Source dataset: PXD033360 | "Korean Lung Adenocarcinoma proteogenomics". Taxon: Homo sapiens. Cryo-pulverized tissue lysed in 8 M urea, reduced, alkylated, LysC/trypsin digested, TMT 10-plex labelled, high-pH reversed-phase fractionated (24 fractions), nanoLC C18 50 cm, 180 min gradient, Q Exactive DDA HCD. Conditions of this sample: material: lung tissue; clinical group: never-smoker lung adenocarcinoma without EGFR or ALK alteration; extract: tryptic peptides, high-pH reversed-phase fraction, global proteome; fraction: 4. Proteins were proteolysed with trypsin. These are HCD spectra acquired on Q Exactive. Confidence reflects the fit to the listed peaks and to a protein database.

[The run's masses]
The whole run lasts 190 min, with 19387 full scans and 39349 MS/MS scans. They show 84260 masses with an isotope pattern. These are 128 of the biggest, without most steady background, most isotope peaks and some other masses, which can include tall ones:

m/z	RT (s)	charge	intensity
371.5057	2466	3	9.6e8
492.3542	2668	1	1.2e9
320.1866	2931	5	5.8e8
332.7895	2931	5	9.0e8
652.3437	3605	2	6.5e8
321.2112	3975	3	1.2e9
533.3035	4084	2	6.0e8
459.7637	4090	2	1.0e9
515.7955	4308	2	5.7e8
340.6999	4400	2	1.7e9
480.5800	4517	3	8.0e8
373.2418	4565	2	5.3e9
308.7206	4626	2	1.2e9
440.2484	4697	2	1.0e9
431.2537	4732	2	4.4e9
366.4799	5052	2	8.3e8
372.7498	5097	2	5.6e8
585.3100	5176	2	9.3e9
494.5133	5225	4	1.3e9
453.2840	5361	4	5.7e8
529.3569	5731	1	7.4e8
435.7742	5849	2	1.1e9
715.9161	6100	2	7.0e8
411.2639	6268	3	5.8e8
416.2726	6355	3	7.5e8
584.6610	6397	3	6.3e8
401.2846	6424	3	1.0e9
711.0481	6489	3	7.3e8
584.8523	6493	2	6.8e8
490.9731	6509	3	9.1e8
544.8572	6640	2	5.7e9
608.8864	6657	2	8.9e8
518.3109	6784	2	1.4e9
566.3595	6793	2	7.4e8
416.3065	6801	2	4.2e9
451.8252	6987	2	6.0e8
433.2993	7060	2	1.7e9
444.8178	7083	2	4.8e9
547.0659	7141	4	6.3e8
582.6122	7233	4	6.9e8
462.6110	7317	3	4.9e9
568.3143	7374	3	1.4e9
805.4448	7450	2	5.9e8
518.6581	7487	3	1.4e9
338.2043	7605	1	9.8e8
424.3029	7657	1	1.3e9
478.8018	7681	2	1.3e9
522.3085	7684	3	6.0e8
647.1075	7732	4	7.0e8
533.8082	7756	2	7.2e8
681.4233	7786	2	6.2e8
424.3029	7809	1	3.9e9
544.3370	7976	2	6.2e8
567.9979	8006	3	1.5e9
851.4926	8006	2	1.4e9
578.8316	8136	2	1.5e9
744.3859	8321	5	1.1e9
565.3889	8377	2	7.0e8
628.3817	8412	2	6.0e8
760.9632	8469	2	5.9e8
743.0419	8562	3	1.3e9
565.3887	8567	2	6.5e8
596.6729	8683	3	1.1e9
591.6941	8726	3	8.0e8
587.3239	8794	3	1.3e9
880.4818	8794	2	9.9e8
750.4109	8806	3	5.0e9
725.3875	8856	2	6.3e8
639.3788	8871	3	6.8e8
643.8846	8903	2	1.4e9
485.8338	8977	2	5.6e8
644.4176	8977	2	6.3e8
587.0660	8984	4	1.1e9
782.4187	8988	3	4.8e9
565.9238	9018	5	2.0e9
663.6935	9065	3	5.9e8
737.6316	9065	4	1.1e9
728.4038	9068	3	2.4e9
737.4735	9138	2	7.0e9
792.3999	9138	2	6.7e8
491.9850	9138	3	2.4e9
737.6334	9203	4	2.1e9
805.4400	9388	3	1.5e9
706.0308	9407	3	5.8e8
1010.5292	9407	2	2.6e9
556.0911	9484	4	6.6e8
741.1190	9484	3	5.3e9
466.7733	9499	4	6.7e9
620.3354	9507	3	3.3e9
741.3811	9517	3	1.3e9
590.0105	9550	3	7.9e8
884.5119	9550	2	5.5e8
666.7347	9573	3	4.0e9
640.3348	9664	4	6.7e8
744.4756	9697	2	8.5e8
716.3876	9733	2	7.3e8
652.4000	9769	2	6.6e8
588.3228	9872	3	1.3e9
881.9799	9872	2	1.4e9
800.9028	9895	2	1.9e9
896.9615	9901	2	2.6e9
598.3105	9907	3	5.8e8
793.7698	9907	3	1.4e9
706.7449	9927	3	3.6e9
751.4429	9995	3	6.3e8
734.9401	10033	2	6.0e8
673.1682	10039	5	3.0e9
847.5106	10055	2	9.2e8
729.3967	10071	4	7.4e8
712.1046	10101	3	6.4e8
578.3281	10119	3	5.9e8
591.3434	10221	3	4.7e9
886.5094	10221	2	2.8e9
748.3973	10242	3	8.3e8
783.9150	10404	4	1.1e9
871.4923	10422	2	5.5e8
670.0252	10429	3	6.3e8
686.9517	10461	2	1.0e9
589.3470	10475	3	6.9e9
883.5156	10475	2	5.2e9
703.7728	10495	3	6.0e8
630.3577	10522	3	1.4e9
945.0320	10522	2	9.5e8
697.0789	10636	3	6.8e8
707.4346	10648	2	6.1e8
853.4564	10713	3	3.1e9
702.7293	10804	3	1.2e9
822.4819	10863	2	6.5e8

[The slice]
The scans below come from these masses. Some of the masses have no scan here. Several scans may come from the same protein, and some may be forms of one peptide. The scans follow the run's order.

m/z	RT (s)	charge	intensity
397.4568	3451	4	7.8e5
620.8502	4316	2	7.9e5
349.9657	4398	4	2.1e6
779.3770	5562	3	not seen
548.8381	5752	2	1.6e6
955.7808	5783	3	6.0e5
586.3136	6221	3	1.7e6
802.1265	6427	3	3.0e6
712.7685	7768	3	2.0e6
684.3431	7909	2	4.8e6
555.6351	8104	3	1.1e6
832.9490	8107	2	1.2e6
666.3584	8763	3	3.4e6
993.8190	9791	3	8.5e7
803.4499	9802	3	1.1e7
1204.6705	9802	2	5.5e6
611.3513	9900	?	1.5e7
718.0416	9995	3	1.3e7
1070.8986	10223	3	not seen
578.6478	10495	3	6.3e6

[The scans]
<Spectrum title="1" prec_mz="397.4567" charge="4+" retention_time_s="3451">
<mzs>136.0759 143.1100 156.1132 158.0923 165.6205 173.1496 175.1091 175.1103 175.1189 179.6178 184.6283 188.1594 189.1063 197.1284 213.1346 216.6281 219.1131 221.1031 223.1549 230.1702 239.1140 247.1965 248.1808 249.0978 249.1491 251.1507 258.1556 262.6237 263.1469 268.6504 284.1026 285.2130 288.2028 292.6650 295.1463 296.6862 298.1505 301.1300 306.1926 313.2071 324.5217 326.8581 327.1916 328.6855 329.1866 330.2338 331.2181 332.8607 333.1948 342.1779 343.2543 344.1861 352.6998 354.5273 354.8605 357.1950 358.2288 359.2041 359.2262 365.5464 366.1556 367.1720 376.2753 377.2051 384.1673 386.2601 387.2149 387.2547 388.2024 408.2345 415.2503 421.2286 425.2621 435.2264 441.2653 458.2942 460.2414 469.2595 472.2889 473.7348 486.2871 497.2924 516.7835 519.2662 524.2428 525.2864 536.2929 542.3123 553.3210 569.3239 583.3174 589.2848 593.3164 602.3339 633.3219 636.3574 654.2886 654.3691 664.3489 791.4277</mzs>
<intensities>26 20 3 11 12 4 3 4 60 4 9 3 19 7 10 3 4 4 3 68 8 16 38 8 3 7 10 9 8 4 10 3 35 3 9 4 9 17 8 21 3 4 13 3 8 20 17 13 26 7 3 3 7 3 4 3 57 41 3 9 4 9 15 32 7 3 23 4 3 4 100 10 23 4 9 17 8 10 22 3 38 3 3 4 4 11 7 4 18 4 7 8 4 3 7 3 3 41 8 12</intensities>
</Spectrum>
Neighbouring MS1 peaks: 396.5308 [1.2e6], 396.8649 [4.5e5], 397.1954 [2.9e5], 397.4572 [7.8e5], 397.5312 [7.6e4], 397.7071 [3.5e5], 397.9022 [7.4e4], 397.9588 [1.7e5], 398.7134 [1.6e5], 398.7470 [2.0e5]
Call: (tmt)-QGAM(ox)YHTQHLR
ID confidence: 99%
Assignments:
136.0759 → imm. Y
158.0923 → y1-17
175.1189 → y1
213.1346 → y3^2+
221.1031 → internal HT-18
223.1549 → internal HL-28
230.1702 → intact tag
239.1140 → internal HT
251.1507 → internal HL
268.6504 → y4-17^2+
288.2028 → y2
301.1300 → internal YH
330.2338 → a1
358.2288 → b1
367.1720 → internal HTQ
387.2149 → y6-18^2+
387.2547 → a2
408.2345 → y3-17
415.2503 → b2
425.2621 → y3
458.2942 → a3
469.2595 → b3-17
486.2871 → b3
536.2929 → y4-17
553.3210 → y4
569.3239 → b4-64
633.3219 → b4
636.3574 → y5-18
654.3691 → y5
791.4277 → y6

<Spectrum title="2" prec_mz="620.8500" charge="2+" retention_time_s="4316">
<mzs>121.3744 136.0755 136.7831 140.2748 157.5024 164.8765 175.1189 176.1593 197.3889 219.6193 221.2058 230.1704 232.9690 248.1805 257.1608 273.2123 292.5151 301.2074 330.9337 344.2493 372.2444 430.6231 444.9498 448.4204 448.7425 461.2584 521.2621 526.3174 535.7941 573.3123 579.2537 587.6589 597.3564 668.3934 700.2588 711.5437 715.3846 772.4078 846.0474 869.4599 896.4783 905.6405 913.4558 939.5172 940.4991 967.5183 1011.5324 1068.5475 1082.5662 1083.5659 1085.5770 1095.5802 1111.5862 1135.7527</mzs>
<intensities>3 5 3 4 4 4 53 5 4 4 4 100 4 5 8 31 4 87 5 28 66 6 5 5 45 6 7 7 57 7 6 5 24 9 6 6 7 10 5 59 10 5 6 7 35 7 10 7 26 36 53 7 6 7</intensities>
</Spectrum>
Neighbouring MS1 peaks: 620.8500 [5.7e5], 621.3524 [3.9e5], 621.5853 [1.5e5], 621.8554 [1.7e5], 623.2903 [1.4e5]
Call: (tmt)-AAPGAAGNGAVR
ID confidence: 99%
Assignments:
175.1189 → y1
230.1704 → intact tag
257.1608 → y2-17
273.2123 → a1
301.2074 → b1
344.2493 → a2
372.2444 → b2
526.3174 → b4
573.3123 → y6
597.3564 → b5
668.3934 → b6
715.3846 → y8
772.4078 → y9
869.4599 → y10
896.4783 → b9
939.5172 → a10
940.4991 → y11
967.5183 → b10

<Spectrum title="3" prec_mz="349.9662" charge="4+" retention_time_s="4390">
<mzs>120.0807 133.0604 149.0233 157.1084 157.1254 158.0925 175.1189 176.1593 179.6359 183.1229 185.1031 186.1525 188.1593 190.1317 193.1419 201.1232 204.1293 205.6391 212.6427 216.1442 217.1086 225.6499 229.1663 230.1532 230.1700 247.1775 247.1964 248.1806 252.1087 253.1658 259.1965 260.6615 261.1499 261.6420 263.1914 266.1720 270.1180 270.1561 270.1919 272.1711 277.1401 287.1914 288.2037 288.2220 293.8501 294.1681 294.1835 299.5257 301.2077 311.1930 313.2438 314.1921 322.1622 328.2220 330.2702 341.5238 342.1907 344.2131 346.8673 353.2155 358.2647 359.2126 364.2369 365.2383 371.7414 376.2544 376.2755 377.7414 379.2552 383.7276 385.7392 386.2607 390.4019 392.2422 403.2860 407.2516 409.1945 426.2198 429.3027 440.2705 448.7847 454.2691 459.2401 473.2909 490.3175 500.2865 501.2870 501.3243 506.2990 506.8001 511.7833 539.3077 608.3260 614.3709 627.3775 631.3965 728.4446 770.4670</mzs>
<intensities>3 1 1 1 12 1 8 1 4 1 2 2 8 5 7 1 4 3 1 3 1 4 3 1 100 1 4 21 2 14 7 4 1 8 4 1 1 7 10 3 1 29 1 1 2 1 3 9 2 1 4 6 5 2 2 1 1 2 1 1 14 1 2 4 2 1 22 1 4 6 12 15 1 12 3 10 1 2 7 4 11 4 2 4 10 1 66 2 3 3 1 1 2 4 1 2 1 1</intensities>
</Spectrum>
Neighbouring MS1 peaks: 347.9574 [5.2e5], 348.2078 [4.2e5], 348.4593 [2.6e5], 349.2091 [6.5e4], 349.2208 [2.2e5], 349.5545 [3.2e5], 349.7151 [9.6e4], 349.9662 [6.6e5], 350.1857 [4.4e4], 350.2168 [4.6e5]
Call: (tmt)-GVDIRHNK(tmt)
ID confidence: 99%
Assignments:
230.1700 → intact tag
252.1087 → internal HN
259.1965 → a1
266.1720 → internal RH-28
270.1919 → internal IR
287.1914 → b1
294.1681 → internal RH
299.5257 → y5^3+
314.1921 → y3^2+
358.2647 → a2
376.2755 → y1
383.7276 → y4-17^2+
385.7392 → b5^2+
386.2607 → b2
392.2422 → y4^2+
407.2516 → internal IRH
440.2705 → y5-17^2+
448.7847 → y5^2+
454.2691 → b6^2+
473.2909 → a3
490.3175 → y2
501.2870 → b3
506.2990 → y6^2+
506.8001 → y6^2+ iso1
614.3709 → b4
627.3775 → y3
770.4670 → b5

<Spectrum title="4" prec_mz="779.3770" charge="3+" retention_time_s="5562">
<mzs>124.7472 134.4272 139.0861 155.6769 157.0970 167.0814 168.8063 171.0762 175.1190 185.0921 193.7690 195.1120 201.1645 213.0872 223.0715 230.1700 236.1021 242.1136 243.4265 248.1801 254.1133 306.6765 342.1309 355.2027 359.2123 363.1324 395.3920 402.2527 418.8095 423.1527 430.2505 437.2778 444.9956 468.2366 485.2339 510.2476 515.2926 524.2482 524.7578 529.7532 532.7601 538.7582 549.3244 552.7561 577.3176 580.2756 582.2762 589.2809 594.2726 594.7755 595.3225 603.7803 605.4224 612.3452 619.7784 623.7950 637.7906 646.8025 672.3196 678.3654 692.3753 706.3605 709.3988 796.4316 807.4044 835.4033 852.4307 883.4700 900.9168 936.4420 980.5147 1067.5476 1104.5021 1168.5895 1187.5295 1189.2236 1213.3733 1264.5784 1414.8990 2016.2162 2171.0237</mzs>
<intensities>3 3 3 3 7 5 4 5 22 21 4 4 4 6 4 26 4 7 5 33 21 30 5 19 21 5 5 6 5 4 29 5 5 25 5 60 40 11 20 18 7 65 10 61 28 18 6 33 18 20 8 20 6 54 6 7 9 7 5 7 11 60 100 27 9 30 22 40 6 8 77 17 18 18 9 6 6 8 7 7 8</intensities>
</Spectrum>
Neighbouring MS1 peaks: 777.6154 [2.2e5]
Call: (tmt)-EAFEEM(ox)EGTSPSSPPPSGVR
ID confidence: 90%
Assignments:
157.0970 → internal GV
167.0814 → internal SP-18
175.1190 → y1
185.0921 → internal SP
195.1120 → internal PP
230.1700 → intact tag
242.1136 → internal PSG
306.6765 → y6^2+
355.2027 → y7^2+
359.2123 → b1
402.2527 → a2
430.2505 → b2
515.2926 → y5
549.3244 → a3
577.3176 → b3
595.3225 → y6-17
612.3452 → y6
678.3654 → a4
692.3753 → y7-17
706.3605 → b4
709.3988 → y7
796.4316 → y8
807.4044 → a5
835.4033 → b5
883.4700 → y9
980.5147 → y10
1067.5476 → y11
1104.5021 → b8-64
1168.5895 → y12

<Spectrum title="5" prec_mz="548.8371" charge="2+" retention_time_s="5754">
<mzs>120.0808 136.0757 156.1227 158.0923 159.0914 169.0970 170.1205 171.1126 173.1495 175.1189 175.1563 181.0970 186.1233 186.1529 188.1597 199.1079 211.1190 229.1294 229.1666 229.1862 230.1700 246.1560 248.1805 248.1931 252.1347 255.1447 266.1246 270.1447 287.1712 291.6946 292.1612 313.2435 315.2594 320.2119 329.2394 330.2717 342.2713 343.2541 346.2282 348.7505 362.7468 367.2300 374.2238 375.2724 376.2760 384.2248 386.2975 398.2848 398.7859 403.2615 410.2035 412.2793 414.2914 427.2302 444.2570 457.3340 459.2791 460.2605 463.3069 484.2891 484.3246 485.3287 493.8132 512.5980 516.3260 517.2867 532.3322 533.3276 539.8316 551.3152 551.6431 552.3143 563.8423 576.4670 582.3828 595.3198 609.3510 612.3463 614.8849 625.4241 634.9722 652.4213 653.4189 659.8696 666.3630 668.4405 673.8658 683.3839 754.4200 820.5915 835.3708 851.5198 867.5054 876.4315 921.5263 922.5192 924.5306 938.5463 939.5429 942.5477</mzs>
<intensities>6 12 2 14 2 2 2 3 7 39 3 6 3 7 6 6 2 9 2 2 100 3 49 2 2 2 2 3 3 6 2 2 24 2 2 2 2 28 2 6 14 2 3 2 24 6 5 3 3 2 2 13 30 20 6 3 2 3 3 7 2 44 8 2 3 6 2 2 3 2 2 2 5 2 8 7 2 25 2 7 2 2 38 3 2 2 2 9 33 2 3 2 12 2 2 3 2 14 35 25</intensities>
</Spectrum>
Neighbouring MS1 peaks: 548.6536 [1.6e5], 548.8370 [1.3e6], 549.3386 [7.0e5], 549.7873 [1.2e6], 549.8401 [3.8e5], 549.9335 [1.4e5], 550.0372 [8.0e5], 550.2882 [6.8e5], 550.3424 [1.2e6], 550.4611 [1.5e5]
Call: (tmt)-LAAPAPTAR
ID confidence: 99%
Assignments:
158.0923 → y1-17
169.0970 → internal AP
171.1126 → internal PT-28
175.1189 → y1
181.0970 → internal PT-18
199.1079 → internal PT
229.1294 → y2-17
230.1700 → intact tag
246.1560 → y2
252.1347 → internal APT-18
270.1447 → internal APT
315.2594 → a1
343.2541 → b1
386.2975 → a2
414.2914 → b2
427.2302 → y4-17
444.2570 → y4
457.3340 → a3
485.3287 → b3
539.8316 → prec-18^2+
582.3828 → b4
595.3198 → y6-17
612.3463 → y6
625.4241 → a5
653.4189 → b5
666.3630 → y7-17
683.3839 → y7
754.4200 → y8
851.5198 → b7

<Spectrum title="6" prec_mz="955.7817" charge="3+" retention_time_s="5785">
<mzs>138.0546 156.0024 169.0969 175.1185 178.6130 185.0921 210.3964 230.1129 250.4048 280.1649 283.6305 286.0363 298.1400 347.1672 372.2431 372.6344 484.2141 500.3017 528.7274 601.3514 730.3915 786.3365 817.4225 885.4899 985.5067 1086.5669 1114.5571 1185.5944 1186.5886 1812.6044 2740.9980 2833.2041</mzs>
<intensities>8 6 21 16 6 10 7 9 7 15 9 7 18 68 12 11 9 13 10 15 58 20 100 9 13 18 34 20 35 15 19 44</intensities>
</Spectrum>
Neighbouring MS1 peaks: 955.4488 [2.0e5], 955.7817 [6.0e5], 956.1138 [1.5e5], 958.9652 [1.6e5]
Call: (tmt)-AAQTESPAEAPSLTQESSP(ox)GSMDGDR isolated at M+1
ID confidence: 65%
Next best: (tmt)-AAQTESPAEAPSLTQESSPGSM(ox)DGDR isolated at M+1, probability 20%
Assignments (best match):
169.0969 → internal PA
175.1185 → y1
185.0921 → internal SP
230.1129 → internal QT
298.1400 → internal PAE
347.1672 → y3
372.2431 → b2
500.3017 → b3
601.3514 → b4
730.3915 → b5
817.4225 → b6
985.5067 → b8
1086.5669 → a9
1114.5571 → b9
1185.5944 → b10
1186.5886 → b10 iso1

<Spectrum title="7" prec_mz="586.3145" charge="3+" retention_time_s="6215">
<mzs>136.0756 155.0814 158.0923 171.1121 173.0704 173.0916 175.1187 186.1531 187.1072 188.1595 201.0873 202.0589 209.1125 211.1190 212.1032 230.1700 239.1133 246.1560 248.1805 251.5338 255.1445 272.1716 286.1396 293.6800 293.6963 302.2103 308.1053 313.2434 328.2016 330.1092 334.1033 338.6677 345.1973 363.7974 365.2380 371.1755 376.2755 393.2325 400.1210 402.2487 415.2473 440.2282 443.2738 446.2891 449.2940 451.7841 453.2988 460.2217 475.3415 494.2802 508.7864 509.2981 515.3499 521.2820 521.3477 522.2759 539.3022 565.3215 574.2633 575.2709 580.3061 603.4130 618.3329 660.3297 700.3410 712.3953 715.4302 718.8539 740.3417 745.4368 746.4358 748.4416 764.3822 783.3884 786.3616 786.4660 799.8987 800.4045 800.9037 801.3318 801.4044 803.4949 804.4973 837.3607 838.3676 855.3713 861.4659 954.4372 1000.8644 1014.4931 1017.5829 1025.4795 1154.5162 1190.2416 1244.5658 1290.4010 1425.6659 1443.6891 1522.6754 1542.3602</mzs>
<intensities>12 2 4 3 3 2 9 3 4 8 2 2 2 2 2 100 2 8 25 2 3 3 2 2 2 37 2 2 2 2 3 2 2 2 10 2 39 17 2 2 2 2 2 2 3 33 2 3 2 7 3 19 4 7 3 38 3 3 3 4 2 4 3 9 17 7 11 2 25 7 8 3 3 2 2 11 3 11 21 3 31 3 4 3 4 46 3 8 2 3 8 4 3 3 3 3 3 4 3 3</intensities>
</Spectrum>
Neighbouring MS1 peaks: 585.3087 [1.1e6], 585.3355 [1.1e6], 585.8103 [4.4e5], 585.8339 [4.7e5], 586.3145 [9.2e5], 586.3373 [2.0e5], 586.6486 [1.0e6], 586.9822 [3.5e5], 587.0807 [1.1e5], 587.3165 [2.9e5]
Call: (tmt)-YEW(diox)DVAEARK(tmt)
ID confidence: 90%
Assignments:
136.0756 → imm. Y
171.1121 → internal VA
173.0916 → internal AE-28
201.0873 → internal AE
230.1700 → intact tag
286.1396 → internal DVA
293.6963 → y3-17^2+
302.2103 → y3^2+
334.1033 → internal W(diox)D
365.2380 → a1
376.2755 → y1
393.2325 → b1
402.2487 → y5^2+
443.2738 → y6-17^2+
451.7841 → y6^2+
494.2802 → a2
509.2981 → y7^2+
515.3499 → y2-17
522.2759 → b2
580.3061 → prec-18^3+
603.4130 → y3
618.3329 → y8^2+
715.4302 → y4-17
740.3417 → b3
786.4660 → y5-17
803.4949 → y5
837.3607 → b4-18
855.3713 → b4
954.4372 → b5
1017.5829 → y7
1025.4795 → b6
1154.5162 → b7

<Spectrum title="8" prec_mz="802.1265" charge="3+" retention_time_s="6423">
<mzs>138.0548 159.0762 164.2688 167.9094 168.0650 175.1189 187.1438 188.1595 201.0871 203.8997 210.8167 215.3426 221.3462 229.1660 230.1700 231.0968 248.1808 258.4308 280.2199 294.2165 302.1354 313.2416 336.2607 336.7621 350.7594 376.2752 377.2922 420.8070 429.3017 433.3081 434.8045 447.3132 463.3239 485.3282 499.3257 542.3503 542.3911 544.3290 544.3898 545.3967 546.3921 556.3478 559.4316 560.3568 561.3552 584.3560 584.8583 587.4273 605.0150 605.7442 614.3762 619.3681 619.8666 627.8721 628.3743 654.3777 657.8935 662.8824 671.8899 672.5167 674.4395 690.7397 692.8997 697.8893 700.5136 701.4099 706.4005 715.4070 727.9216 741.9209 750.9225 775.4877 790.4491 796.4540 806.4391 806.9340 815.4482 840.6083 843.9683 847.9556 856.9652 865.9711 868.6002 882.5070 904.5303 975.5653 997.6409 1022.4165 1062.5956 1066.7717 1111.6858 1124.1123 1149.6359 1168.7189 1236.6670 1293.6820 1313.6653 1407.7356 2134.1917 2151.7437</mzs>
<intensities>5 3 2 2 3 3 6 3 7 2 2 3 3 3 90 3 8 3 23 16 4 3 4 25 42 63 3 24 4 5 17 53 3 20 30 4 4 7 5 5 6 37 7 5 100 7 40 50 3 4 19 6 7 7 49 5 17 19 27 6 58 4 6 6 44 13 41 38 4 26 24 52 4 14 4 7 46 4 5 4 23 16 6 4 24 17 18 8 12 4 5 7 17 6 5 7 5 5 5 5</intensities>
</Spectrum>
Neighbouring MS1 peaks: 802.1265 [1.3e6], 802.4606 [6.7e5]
Call: (tmt)-K(tmt)LPAENGSSSAETLNAK(tmt)
ID confidence: 99%
Assignments:
159.0762 → internal SA
201.0871 → internal AE
230.1700 → intact tag
231.0968 → internal ET
294.2165 → b1^2+
302.1354 → internal AET
350.7594 → b2^2+
376.2752 → y1
429.3017 → y2-18
434.8045 → b4^2+
447.3132 → y2
499.3257 → b5^2+
544.3290 → y3-17
556.3478 → b6^2+
559.4316 → a1
561.3552 → y3
584.8583 → b7^2+
587.4273 → b1
619.3681 → b8-18^2+
619.8666 → b8-17^2+
628.3743 → b8^2+
662.8824 → b9-18^2+
671.8899 → b9^2+
672.5167 → a2
674.4395 → y4
700.5136 → b2
706.4005 → b10-18^2+
715.4070 → b10^2+
741.9209 → b11-18^2+
750.9225 → b11^2+
775.4877 → y5
796.4540 → prec-17^3+
806.4391 → b12-18^2+
806.9340 → b12-17^2+
815.4482 → b12^2+
840.6083 → a4
856.9652 → b13-18^2+
865.9711 → b13^2+
868.6002 → b4
904.5303 → y6
975.5653 → y7
997.6409 → b5
1062.5956 → y8
1111.6858 → b6
1149.6359 → y9
1168.7189 → b7
1236.6670 → y10
1293.6820 → y11
1407.7356 → y12

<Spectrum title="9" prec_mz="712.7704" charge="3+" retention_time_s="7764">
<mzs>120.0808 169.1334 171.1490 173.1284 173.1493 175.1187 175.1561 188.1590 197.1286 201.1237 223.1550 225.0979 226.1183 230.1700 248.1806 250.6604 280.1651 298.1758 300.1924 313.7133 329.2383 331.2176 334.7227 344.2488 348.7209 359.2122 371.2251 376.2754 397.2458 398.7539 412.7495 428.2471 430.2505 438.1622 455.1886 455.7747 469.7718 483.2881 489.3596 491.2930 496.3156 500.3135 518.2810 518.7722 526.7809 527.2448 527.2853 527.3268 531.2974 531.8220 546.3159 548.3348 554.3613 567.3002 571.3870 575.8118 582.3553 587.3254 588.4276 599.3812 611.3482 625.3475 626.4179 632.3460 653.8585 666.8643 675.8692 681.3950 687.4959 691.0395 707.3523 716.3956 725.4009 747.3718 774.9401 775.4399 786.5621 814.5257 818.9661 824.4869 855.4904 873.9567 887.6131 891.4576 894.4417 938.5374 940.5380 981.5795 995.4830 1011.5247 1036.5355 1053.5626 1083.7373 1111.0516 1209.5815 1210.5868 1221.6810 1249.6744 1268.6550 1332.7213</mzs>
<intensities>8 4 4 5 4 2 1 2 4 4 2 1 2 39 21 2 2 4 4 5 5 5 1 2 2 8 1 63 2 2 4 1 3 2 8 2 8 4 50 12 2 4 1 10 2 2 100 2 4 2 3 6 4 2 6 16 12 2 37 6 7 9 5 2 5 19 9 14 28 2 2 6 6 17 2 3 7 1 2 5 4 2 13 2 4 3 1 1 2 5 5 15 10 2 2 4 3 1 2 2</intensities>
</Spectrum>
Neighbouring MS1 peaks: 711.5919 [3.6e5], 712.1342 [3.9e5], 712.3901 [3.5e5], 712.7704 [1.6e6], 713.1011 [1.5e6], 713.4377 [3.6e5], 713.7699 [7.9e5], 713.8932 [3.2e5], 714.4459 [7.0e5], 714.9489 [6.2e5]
Call: (tmt)-RNVPQNDPVTVVVLK(tmt)
ID confidence: 99%
Assignments:
169.1334 → internal VP-28
173.1284 → internal VT-28
197.1286 → internal VP
201.1237 → internal VT
226.1183 → internal PQ
230.1700 → intact tag
250.6604 → b2^2+
280.1651 → internal PVT-18
298.1758 → internal PVT
300.1924 → b3^2+
344.2488 → y4^2+
348.7209 → b4^2+
376.2754 → y1
397.2458 → internal PVTV
412.7495 → b5^2+
455.1886 → internal PQND
469.7718 → b6^2+
483.2881 → b2-17
489.3596 → y2
496.3156 → internal PVTVV
500.3135 → b2
518.2810 → b7-18^2+
518.7722 → b7-17^2+
527.2853 → b7^2+
567.3002 → b8-17^2+
571.3870 → a3
575.8118 → b8^2+
582.3553 → b3-17
588.4276 → y3
599.3812 → b3
625.3475 → b9^2+
666.8643 → b10-18^2+
675.8692 → b10^2+
687.4959 → y4
716.3956 → b11-18^2+
725.4009 → b11^2+
774.9401 → b12^2+
775.4399 → b12^2+ iso1
786.5621 → y5
824.4869 → b5
887.6131 → y6
938.5374 → b6
1036.5355 → b7-17
1053.5626 → b7
1083.7373 → y8
1221.6810 → a9
1249.6744 → b9
1332.7213 → b10-18

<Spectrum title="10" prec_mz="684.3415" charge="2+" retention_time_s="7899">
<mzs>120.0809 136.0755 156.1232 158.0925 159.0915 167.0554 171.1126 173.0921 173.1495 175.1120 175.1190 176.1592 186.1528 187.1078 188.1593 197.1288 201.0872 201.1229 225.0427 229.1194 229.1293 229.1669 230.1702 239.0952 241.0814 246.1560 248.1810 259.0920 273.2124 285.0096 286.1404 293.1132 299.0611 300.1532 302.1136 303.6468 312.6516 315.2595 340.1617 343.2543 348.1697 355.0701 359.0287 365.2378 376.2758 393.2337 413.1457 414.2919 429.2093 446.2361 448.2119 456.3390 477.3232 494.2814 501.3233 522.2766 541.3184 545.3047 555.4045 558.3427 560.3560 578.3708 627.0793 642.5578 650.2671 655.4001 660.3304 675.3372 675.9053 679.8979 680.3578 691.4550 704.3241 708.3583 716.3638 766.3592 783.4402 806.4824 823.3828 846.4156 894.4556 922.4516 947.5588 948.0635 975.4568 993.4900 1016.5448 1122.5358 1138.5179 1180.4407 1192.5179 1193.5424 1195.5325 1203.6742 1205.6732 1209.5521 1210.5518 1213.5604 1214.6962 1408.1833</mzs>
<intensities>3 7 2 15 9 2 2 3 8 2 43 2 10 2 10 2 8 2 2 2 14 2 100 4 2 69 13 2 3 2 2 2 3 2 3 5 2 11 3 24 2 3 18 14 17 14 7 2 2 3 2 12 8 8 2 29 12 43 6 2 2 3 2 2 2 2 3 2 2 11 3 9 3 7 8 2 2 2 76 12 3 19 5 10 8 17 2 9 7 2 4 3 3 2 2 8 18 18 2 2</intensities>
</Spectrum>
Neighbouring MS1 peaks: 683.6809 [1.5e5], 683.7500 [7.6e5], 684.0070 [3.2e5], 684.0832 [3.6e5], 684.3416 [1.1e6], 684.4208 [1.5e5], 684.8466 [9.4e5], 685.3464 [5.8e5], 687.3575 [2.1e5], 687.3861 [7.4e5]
Call: (tmt)-YEWDVAEAR
ID confidence: 99%
Assignments:
136.0755 → imm. Y
158.0925 → y1-17
159.0915 → imm. W
171.1126 → internal VA
173.0921 → internal AE-28
175.1190 → y1
201.0872 → internal AE
229.1293 → y2-17
230.1702 → intact tag
246.1560 → y2
286.1404 → internal DVA
300.1532 → internal VAE
302.1136 → internal WD
365.2378 → a1
393.2337 → b1
429.2093 → y4-17
446.2361 → y4
494.2814 → a2
522.2766 → b2
545.3047 → y5
660.3304 → y6
675.3372 → prec-18^2+
680.3578 → a3
708.3583 → b3
823.3828 → b4
846.4156 → y7
894.4556 → a5
922.4516 → b5
975.4568 → y8
993.4900 → b6
1122.5358 → b7

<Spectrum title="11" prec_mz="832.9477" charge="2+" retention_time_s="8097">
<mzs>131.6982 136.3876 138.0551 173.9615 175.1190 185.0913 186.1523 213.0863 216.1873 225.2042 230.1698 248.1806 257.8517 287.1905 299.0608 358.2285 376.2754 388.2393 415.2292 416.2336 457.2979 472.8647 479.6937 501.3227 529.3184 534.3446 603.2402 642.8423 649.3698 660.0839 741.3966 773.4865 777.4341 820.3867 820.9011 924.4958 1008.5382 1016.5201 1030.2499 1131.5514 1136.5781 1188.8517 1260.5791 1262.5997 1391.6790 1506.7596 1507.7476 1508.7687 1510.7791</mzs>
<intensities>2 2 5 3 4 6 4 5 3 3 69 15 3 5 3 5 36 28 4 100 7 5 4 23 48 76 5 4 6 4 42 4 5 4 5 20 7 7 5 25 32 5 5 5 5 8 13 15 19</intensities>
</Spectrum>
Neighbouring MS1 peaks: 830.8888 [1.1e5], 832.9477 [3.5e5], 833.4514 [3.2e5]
Call: (tmt)-GELPDFQDGTK(tmt)
ID confidence: 99%
Assignments:
185.0913 → internal PD-28
213.0863 → internal PD
230.1698 → intact tag
287.1905 → b1
376.2754 → y1
388.2393 → a2
416.2336 → b2
501.3227 → a3
529.3184 → b3
534.3446 → y3
603.2402 → internal PDFQD
649.3698 → y4
741.3966 → b5
777.4341 → y5
924.4958 → y6
1016.5201 → b7
1131.5514 → b8
1136.5781 → y8

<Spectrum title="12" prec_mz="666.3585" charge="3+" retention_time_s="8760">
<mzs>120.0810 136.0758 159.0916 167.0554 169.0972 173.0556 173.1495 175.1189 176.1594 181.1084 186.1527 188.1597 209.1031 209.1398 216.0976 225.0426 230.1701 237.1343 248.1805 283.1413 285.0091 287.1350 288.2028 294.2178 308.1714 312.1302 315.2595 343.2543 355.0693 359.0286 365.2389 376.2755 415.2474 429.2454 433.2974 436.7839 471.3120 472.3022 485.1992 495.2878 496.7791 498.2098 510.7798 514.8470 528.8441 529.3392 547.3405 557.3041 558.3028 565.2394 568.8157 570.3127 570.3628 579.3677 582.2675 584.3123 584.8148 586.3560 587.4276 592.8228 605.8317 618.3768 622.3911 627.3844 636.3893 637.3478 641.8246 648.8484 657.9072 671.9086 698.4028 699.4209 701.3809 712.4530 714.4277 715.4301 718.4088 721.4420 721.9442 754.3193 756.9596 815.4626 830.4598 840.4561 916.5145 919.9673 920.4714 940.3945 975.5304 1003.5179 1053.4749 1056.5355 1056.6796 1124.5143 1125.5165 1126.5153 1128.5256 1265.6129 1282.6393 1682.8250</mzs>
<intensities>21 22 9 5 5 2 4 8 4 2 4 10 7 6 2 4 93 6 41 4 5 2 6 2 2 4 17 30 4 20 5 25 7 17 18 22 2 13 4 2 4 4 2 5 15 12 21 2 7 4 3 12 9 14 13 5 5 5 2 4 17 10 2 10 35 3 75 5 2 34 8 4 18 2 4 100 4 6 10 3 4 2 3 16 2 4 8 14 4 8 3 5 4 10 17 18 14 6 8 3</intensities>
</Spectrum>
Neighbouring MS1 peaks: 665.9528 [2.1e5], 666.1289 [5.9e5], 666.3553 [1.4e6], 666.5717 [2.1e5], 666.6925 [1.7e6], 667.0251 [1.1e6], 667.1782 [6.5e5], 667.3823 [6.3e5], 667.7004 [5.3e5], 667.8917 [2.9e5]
Call: (tmt)-LWGDRYFDPANGK(tmt)
ID confidence: 99%
Assignments:
120.0810 → imm. F
136.0758 → imm. Y
159.0916 → imm. W
169.0972 → internal PA
173.0556 → internal GD
230.1701 → intact tag
283.1413 → internal PAN
315.2595 → a1
343.2543 → b1
376.2755 → y1
429.2454 → b5^2+
433.2974 → y2
510.7798 → b6^2+
529.3392 → b2
547.3405 → y3
582.2675 → internal DRYF
584.3123 → b7^2+
584.8148 → b7^2+ iso1
586.3560 → b3
618.3768 → y4
641.8246 → b8^2+
648.8484 → y9^2+
698.4028 → y5-17
701.3809 → b4
715.4301 → y5
830.4598 → y6
840.4561 → b5-17
1003.5179 → b6-17
1265.6129 → b8-17
1282.6393 → b8

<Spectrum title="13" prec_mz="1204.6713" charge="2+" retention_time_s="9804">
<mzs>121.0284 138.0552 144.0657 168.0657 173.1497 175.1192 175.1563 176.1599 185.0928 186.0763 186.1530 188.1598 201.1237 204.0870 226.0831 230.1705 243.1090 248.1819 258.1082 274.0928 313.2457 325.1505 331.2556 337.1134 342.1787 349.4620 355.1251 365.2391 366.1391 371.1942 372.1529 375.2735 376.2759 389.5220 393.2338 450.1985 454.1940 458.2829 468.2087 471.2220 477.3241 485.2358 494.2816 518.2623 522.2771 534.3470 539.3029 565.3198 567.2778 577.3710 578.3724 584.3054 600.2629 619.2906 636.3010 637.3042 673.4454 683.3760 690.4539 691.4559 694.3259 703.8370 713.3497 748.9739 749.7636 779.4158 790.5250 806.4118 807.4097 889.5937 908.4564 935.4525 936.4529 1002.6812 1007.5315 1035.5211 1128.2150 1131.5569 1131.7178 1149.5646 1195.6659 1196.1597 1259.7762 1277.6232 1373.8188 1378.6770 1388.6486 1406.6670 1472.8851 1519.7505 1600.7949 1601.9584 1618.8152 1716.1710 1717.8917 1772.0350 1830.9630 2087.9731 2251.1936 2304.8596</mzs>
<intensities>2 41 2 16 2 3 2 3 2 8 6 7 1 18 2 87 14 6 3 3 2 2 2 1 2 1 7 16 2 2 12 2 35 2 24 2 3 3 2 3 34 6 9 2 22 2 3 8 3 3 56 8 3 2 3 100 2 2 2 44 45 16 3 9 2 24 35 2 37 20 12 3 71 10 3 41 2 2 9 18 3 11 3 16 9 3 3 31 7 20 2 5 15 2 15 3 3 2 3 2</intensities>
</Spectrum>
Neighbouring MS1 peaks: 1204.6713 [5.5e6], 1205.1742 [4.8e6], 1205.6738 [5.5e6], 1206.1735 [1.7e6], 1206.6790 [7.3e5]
Call: (tmt)-YEDGIEVNQEIVVITTK(tmt)
ID confidence: 99%
Assignments:
230.1705 → intact tag
243.1090 → internal NQ
258.1082 → internal QE
342.1787 → internal VNQ
365.2391 → a1
371.1942 → internal QEI
372.1529 → internal NQE
376.2759 → y1
393.2338 → b1
471.2220 → internal EVNQ
477.3241 → y2
485.2358 → internal NQEI
494.2816 → a2
522.2771 → b2
578.3724 → y3
619.2906 → b3-18
637.3042 → b3
673.4454 → y4-18
691.4559 → y4
694.3259 → b4
779.4158 → a5
790.5250 → y5
807.4097 → b5
889.5937 → y6
908.4564 → a6
936.4529 → b6
1002.6812 → y7
1007.5315 → a7
1035.5211 → b7
1131.5569 → b8-18
1131.7178 → y8
1149.5646 → b8
1195.6659 → prec-18^2+
1196.1597 → prec-17^2+
1259.7762 → y9
1277.6232 → b9
1373.8188 → y10
1378.6770 → a10
1388.6486 → b10-18
1406.6670 → b10
1472.8851 → y11
1519.7505 → b11
1600.7949 → b12-18
1618.8152 → b12
1717.8917 → b13
1772.0350 → y14
1830.9630 → b14

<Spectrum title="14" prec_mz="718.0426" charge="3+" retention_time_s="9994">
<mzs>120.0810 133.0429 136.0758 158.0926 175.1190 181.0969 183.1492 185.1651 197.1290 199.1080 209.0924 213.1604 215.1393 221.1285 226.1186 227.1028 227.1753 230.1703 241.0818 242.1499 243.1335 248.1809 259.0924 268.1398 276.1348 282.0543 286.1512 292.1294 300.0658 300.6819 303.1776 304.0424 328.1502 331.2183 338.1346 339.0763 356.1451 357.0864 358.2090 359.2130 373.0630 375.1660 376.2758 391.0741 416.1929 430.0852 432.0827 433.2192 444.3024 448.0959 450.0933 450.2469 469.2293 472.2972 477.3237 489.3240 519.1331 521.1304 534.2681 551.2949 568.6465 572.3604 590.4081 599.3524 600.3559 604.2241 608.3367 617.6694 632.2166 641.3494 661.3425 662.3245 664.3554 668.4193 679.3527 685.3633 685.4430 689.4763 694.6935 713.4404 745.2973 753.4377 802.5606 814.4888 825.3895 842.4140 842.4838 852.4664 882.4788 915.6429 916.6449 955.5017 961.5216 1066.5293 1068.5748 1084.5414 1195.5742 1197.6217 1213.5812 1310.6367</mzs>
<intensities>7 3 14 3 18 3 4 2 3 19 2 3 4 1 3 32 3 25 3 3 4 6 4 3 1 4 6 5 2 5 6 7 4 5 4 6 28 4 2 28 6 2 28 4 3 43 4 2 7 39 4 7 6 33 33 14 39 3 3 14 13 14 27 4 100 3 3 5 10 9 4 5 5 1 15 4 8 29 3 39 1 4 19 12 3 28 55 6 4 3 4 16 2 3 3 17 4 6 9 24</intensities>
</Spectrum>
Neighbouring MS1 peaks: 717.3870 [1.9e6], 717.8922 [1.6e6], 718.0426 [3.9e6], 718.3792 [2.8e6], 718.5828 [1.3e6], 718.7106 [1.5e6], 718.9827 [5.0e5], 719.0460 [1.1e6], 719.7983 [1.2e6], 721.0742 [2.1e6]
Call: (tmt)-ELQLEPEELYQTFQR
ID confidence: 99%
Assignments:
120.0810 → imm. F
136.0758 → imm. Y
158.0926 → y1-17
175.1190 → y1
199.1080 → internal EP-28
209.0924 → internal EP-18
215.1393 → internal LE-28
227.1028 → internal EP
230.1703 → intact tag
241.0818 → internal EE-18
242.1499 → internal LQ
243.1335 → internal LE
259.0924 → internal EE
276.1348 → internal FQ
286.1512 → y2-17
292.1294 → internal YQ
303.1776 → y2
331.2183 → a1
338.1346 → internal EPE-18
356.1451 → internal EPE
359.2130 → b1
433.2192 → y3-17
444.3024 → a2
450.2469 → y3
469.2293 → internal LEPE
472.2972 → b2
534.2681 → y4-17
551.2949 → y4
572.3604 → a3
600.3559 → b3
661.3425 → y5-18
662.3245 → y5-17
679.3527 → y5
685.4430 → a4
713.4404 → b4
814.4888 → a5
825.3895 → y6-17
842.4140 → y6
842.4838 → b5
955.5017 → y7
1066.5293 → y8-18
1068.5748 → b7
1084.5414 → y8
1195.5742 → y9-18
1197.6217 → b8
1213.5812 → y9
1310.6367 → y10

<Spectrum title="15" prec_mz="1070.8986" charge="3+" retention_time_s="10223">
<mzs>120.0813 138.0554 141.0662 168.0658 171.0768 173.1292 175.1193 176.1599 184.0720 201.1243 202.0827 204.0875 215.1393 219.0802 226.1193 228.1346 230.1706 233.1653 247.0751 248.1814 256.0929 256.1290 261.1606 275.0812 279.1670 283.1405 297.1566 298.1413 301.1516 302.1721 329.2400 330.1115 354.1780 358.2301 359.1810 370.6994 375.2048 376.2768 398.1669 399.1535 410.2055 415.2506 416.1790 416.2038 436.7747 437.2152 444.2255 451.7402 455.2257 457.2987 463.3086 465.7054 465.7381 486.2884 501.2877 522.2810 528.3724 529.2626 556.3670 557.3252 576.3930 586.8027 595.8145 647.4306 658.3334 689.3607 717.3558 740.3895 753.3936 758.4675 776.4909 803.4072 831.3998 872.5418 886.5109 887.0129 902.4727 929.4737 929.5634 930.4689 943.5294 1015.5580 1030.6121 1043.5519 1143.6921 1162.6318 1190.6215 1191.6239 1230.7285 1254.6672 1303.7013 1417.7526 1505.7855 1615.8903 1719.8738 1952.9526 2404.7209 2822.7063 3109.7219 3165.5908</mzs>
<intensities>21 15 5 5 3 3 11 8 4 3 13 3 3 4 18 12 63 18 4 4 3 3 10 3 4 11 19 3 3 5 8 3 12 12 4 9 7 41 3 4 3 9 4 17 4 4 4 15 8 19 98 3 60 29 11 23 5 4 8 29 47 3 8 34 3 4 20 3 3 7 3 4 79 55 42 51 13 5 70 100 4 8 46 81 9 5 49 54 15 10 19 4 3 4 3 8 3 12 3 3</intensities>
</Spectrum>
Call: (tmt)-QGAAC(cam)NVLFVNSVDM(ox)ESLTGPQAISK(tmt)
ID confidence: 90%
Assignments:
120.0813 → imm. F
173.1292 → internal SL-28
184.0720 → internal NS-18
201.1243 → internal SL
202.0827 → internal NS
215.1393 → internal LT
226.1193 → internal PQ
230.1706 → intact tag
233.1653 → internal LF-28
256.1290 → internal TGP
261.1606 → internal LF
275.0812 → internal C(cam)N
283.1405 → internal GPQ
297.1566 → internal PQA
301.1516 → internal VNS
302.1721 → internal SLT
354.1780 → internal GPQA
358.2301 → b1
376.2768 → y1
415.2506 → b2
416.1790 → internal NSVD
436.7747 → y6^2+
463.3086 → y2
486.2884 → b3
557.3252 → b4
576.3930 → y3
647.4306 → y4
689.3607 → a5
717.3558 → b5
758.4675 → y5-17
803.4072 → a6
831.3998 → b6
872.5418 → y6
902.4727 → a7
929.5634 → y7
930.4689 → b7
1015.5580 → a8
1030.6121 → y8
1043.5519 → b8
1143.6921 → y9
1162.6318 → a9
1190.6215 → b9
1191.6239 → b9 iso1
1230.7285 → y10

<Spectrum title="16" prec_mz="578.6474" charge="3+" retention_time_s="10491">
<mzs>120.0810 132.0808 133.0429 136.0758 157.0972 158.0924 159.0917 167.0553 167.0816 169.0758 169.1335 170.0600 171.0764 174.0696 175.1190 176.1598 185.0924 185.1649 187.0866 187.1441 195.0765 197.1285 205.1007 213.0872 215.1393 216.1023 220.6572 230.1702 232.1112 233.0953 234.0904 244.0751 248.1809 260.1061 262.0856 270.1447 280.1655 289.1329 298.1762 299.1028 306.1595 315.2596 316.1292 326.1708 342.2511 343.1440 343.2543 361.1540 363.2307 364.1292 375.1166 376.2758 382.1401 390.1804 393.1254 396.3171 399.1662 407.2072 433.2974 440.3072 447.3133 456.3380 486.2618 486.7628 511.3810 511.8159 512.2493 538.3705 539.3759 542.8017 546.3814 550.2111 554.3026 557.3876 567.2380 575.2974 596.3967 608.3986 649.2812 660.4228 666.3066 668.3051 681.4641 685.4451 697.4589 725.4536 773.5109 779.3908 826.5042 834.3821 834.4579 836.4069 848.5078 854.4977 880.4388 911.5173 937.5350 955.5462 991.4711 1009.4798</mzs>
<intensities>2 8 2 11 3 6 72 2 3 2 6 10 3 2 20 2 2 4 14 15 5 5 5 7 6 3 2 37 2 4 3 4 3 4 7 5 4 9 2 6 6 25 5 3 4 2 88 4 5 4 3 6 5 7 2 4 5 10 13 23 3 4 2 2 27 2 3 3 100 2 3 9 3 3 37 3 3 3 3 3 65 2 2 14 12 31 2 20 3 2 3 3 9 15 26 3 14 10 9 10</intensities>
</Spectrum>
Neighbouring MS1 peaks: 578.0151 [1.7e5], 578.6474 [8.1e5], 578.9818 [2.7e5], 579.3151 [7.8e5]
Call: (tmt)-LPVWETIVC(cam)TMR
ID confidence: 99%
Assignments:
133.0429 → imm. C(cam)
158.0924 → y1-17
159.0917 → imm. W
169.1335 → internal PV-28
175.1190 → y1
187.1441 → internal TI-28
197.1285 → internal PV
205.1007 → internal TM-28
215.1393 → internal TI
230.1702 → intact tag
232.1112 → internal VC(cam)-28
233.0953 → internal TM
234.0904 → internal C(cam)T-28
244.0751 → internal C(cam)T-18
260.1061 → internal VC(cam)
262.0856 → internal C(cam)T
289.1329 → y2-17
306.1595 → y2
315.2596 → a1
316.1292 → internal WE
343.1440 → internal VC(cam)T-18
343.2543 → b1
361.1540 → internal VC(cam)T
375.1166 → internal C(cam)TM-18
390.1804 → y3-17
393.1254 → internal C(cam)TM
407.2072 → y3
440.3072 → b2
511.3810 → a3
512.2493 → internal PVWE
539.3759 → b3
550.2111 → y4-17
567.2380 → y4
649.2812 → y5-17
666.3066 → y5
697.4589 → a4
725.4536 → b4
779.3908 → y6
826.5042 → a5
854.4977 → b5
880.4388 → y7
937.5350 → b6-18
955.5462 → b6
991.4711 → y8-18
1009.4798 → y8

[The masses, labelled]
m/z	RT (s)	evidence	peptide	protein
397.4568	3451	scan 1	(tmt)-QGAM(ox)YHTQHLR	TNS1
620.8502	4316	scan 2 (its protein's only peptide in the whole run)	(tmt)-AAPGAAGNGAVR	FAM89A (rests on one peptide)
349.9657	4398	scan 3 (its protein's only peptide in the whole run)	(tmt)-GVDIRHNK(tmt)	RPL18 (rests on one peptide)
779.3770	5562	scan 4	(tmt)-EAFEEM(ox)EGTSPSSPPPSGVR	TNS1
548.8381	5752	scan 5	(tmt)-LAAPAPTAR	MNDA
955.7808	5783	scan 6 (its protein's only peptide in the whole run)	(tmt)-AAQTESPAEAPSLTQESSP(ox)GSMDGDR isolated at M+1 (site uncertain)	KANK3 (rests on one peptide)
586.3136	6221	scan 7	(tmt)-YEW(diox)DVAEARK(tmt)	EEF2
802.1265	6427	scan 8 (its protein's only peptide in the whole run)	(tmt)-K(tmt)LPAENGSSSAETLNAK(tmt)	MYLK (rests on one peptide)
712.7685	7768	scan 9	(tmt)-RNVPQNDPVTVVVLK(tmt)	MNDA
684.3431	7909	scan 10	(tmt)-YEWDVAEAR	EEF2
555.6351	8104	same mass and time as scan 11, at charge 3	(tmt)-GELPDFQDGTK(tmt)	AIP
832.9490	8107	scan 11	(tmt)-GELPDFQDGTK(tmt)	AIP
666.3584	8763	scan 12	(tmt)-LWGDRYFDPANGK(tmt)	EEF2
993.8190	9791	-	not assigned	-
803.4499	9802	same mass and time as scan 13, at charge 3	(tmt)-YEDGIEVNQEIVVITTK(tmt)	DKC1
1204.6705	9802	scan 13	(tmt)-YEDGIEVNQEIVVITTK(tmt)	DKC1
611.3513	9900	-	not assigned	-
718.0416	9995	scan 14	(tmt)-ELQLEPEELYQTFQR	EEF2
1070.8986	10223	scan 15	(tmt)-QGAAC(cam)NVLFVNSVDM(ox)ESLTGPQAISK(tmt)	TNS1
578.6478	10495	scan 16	(tmt)-LPVWETIVC(cam)TMR	AIP

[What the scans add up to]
- Scans 1, 4 and 15: 3 peptides of Tensin-1 (TNS1, Q9HBL0). These scans cover residues 579-589, 1076-1095 and 1699-1724 of its 1839 residues.
- Scans 5 and 9: 2 peptides of Myeloid cell nuclear differentiation antigen (MNDA, P41218). These scans cover residues 111-119 and 204-218 of its 407 residues.
- Scans 7, 10, 12 and 14: 4 peptides of Elongation factor 2 (EEF2, P13639). These scans cover residues 166-180, 260-272 and 639-648 of its 858 residues.
- Scans 11 and 16: 2 peptides of AH receptor-interacting protein (AIP, O00170). These scans cover residues 23-33 and 70-81 of its 330 residues.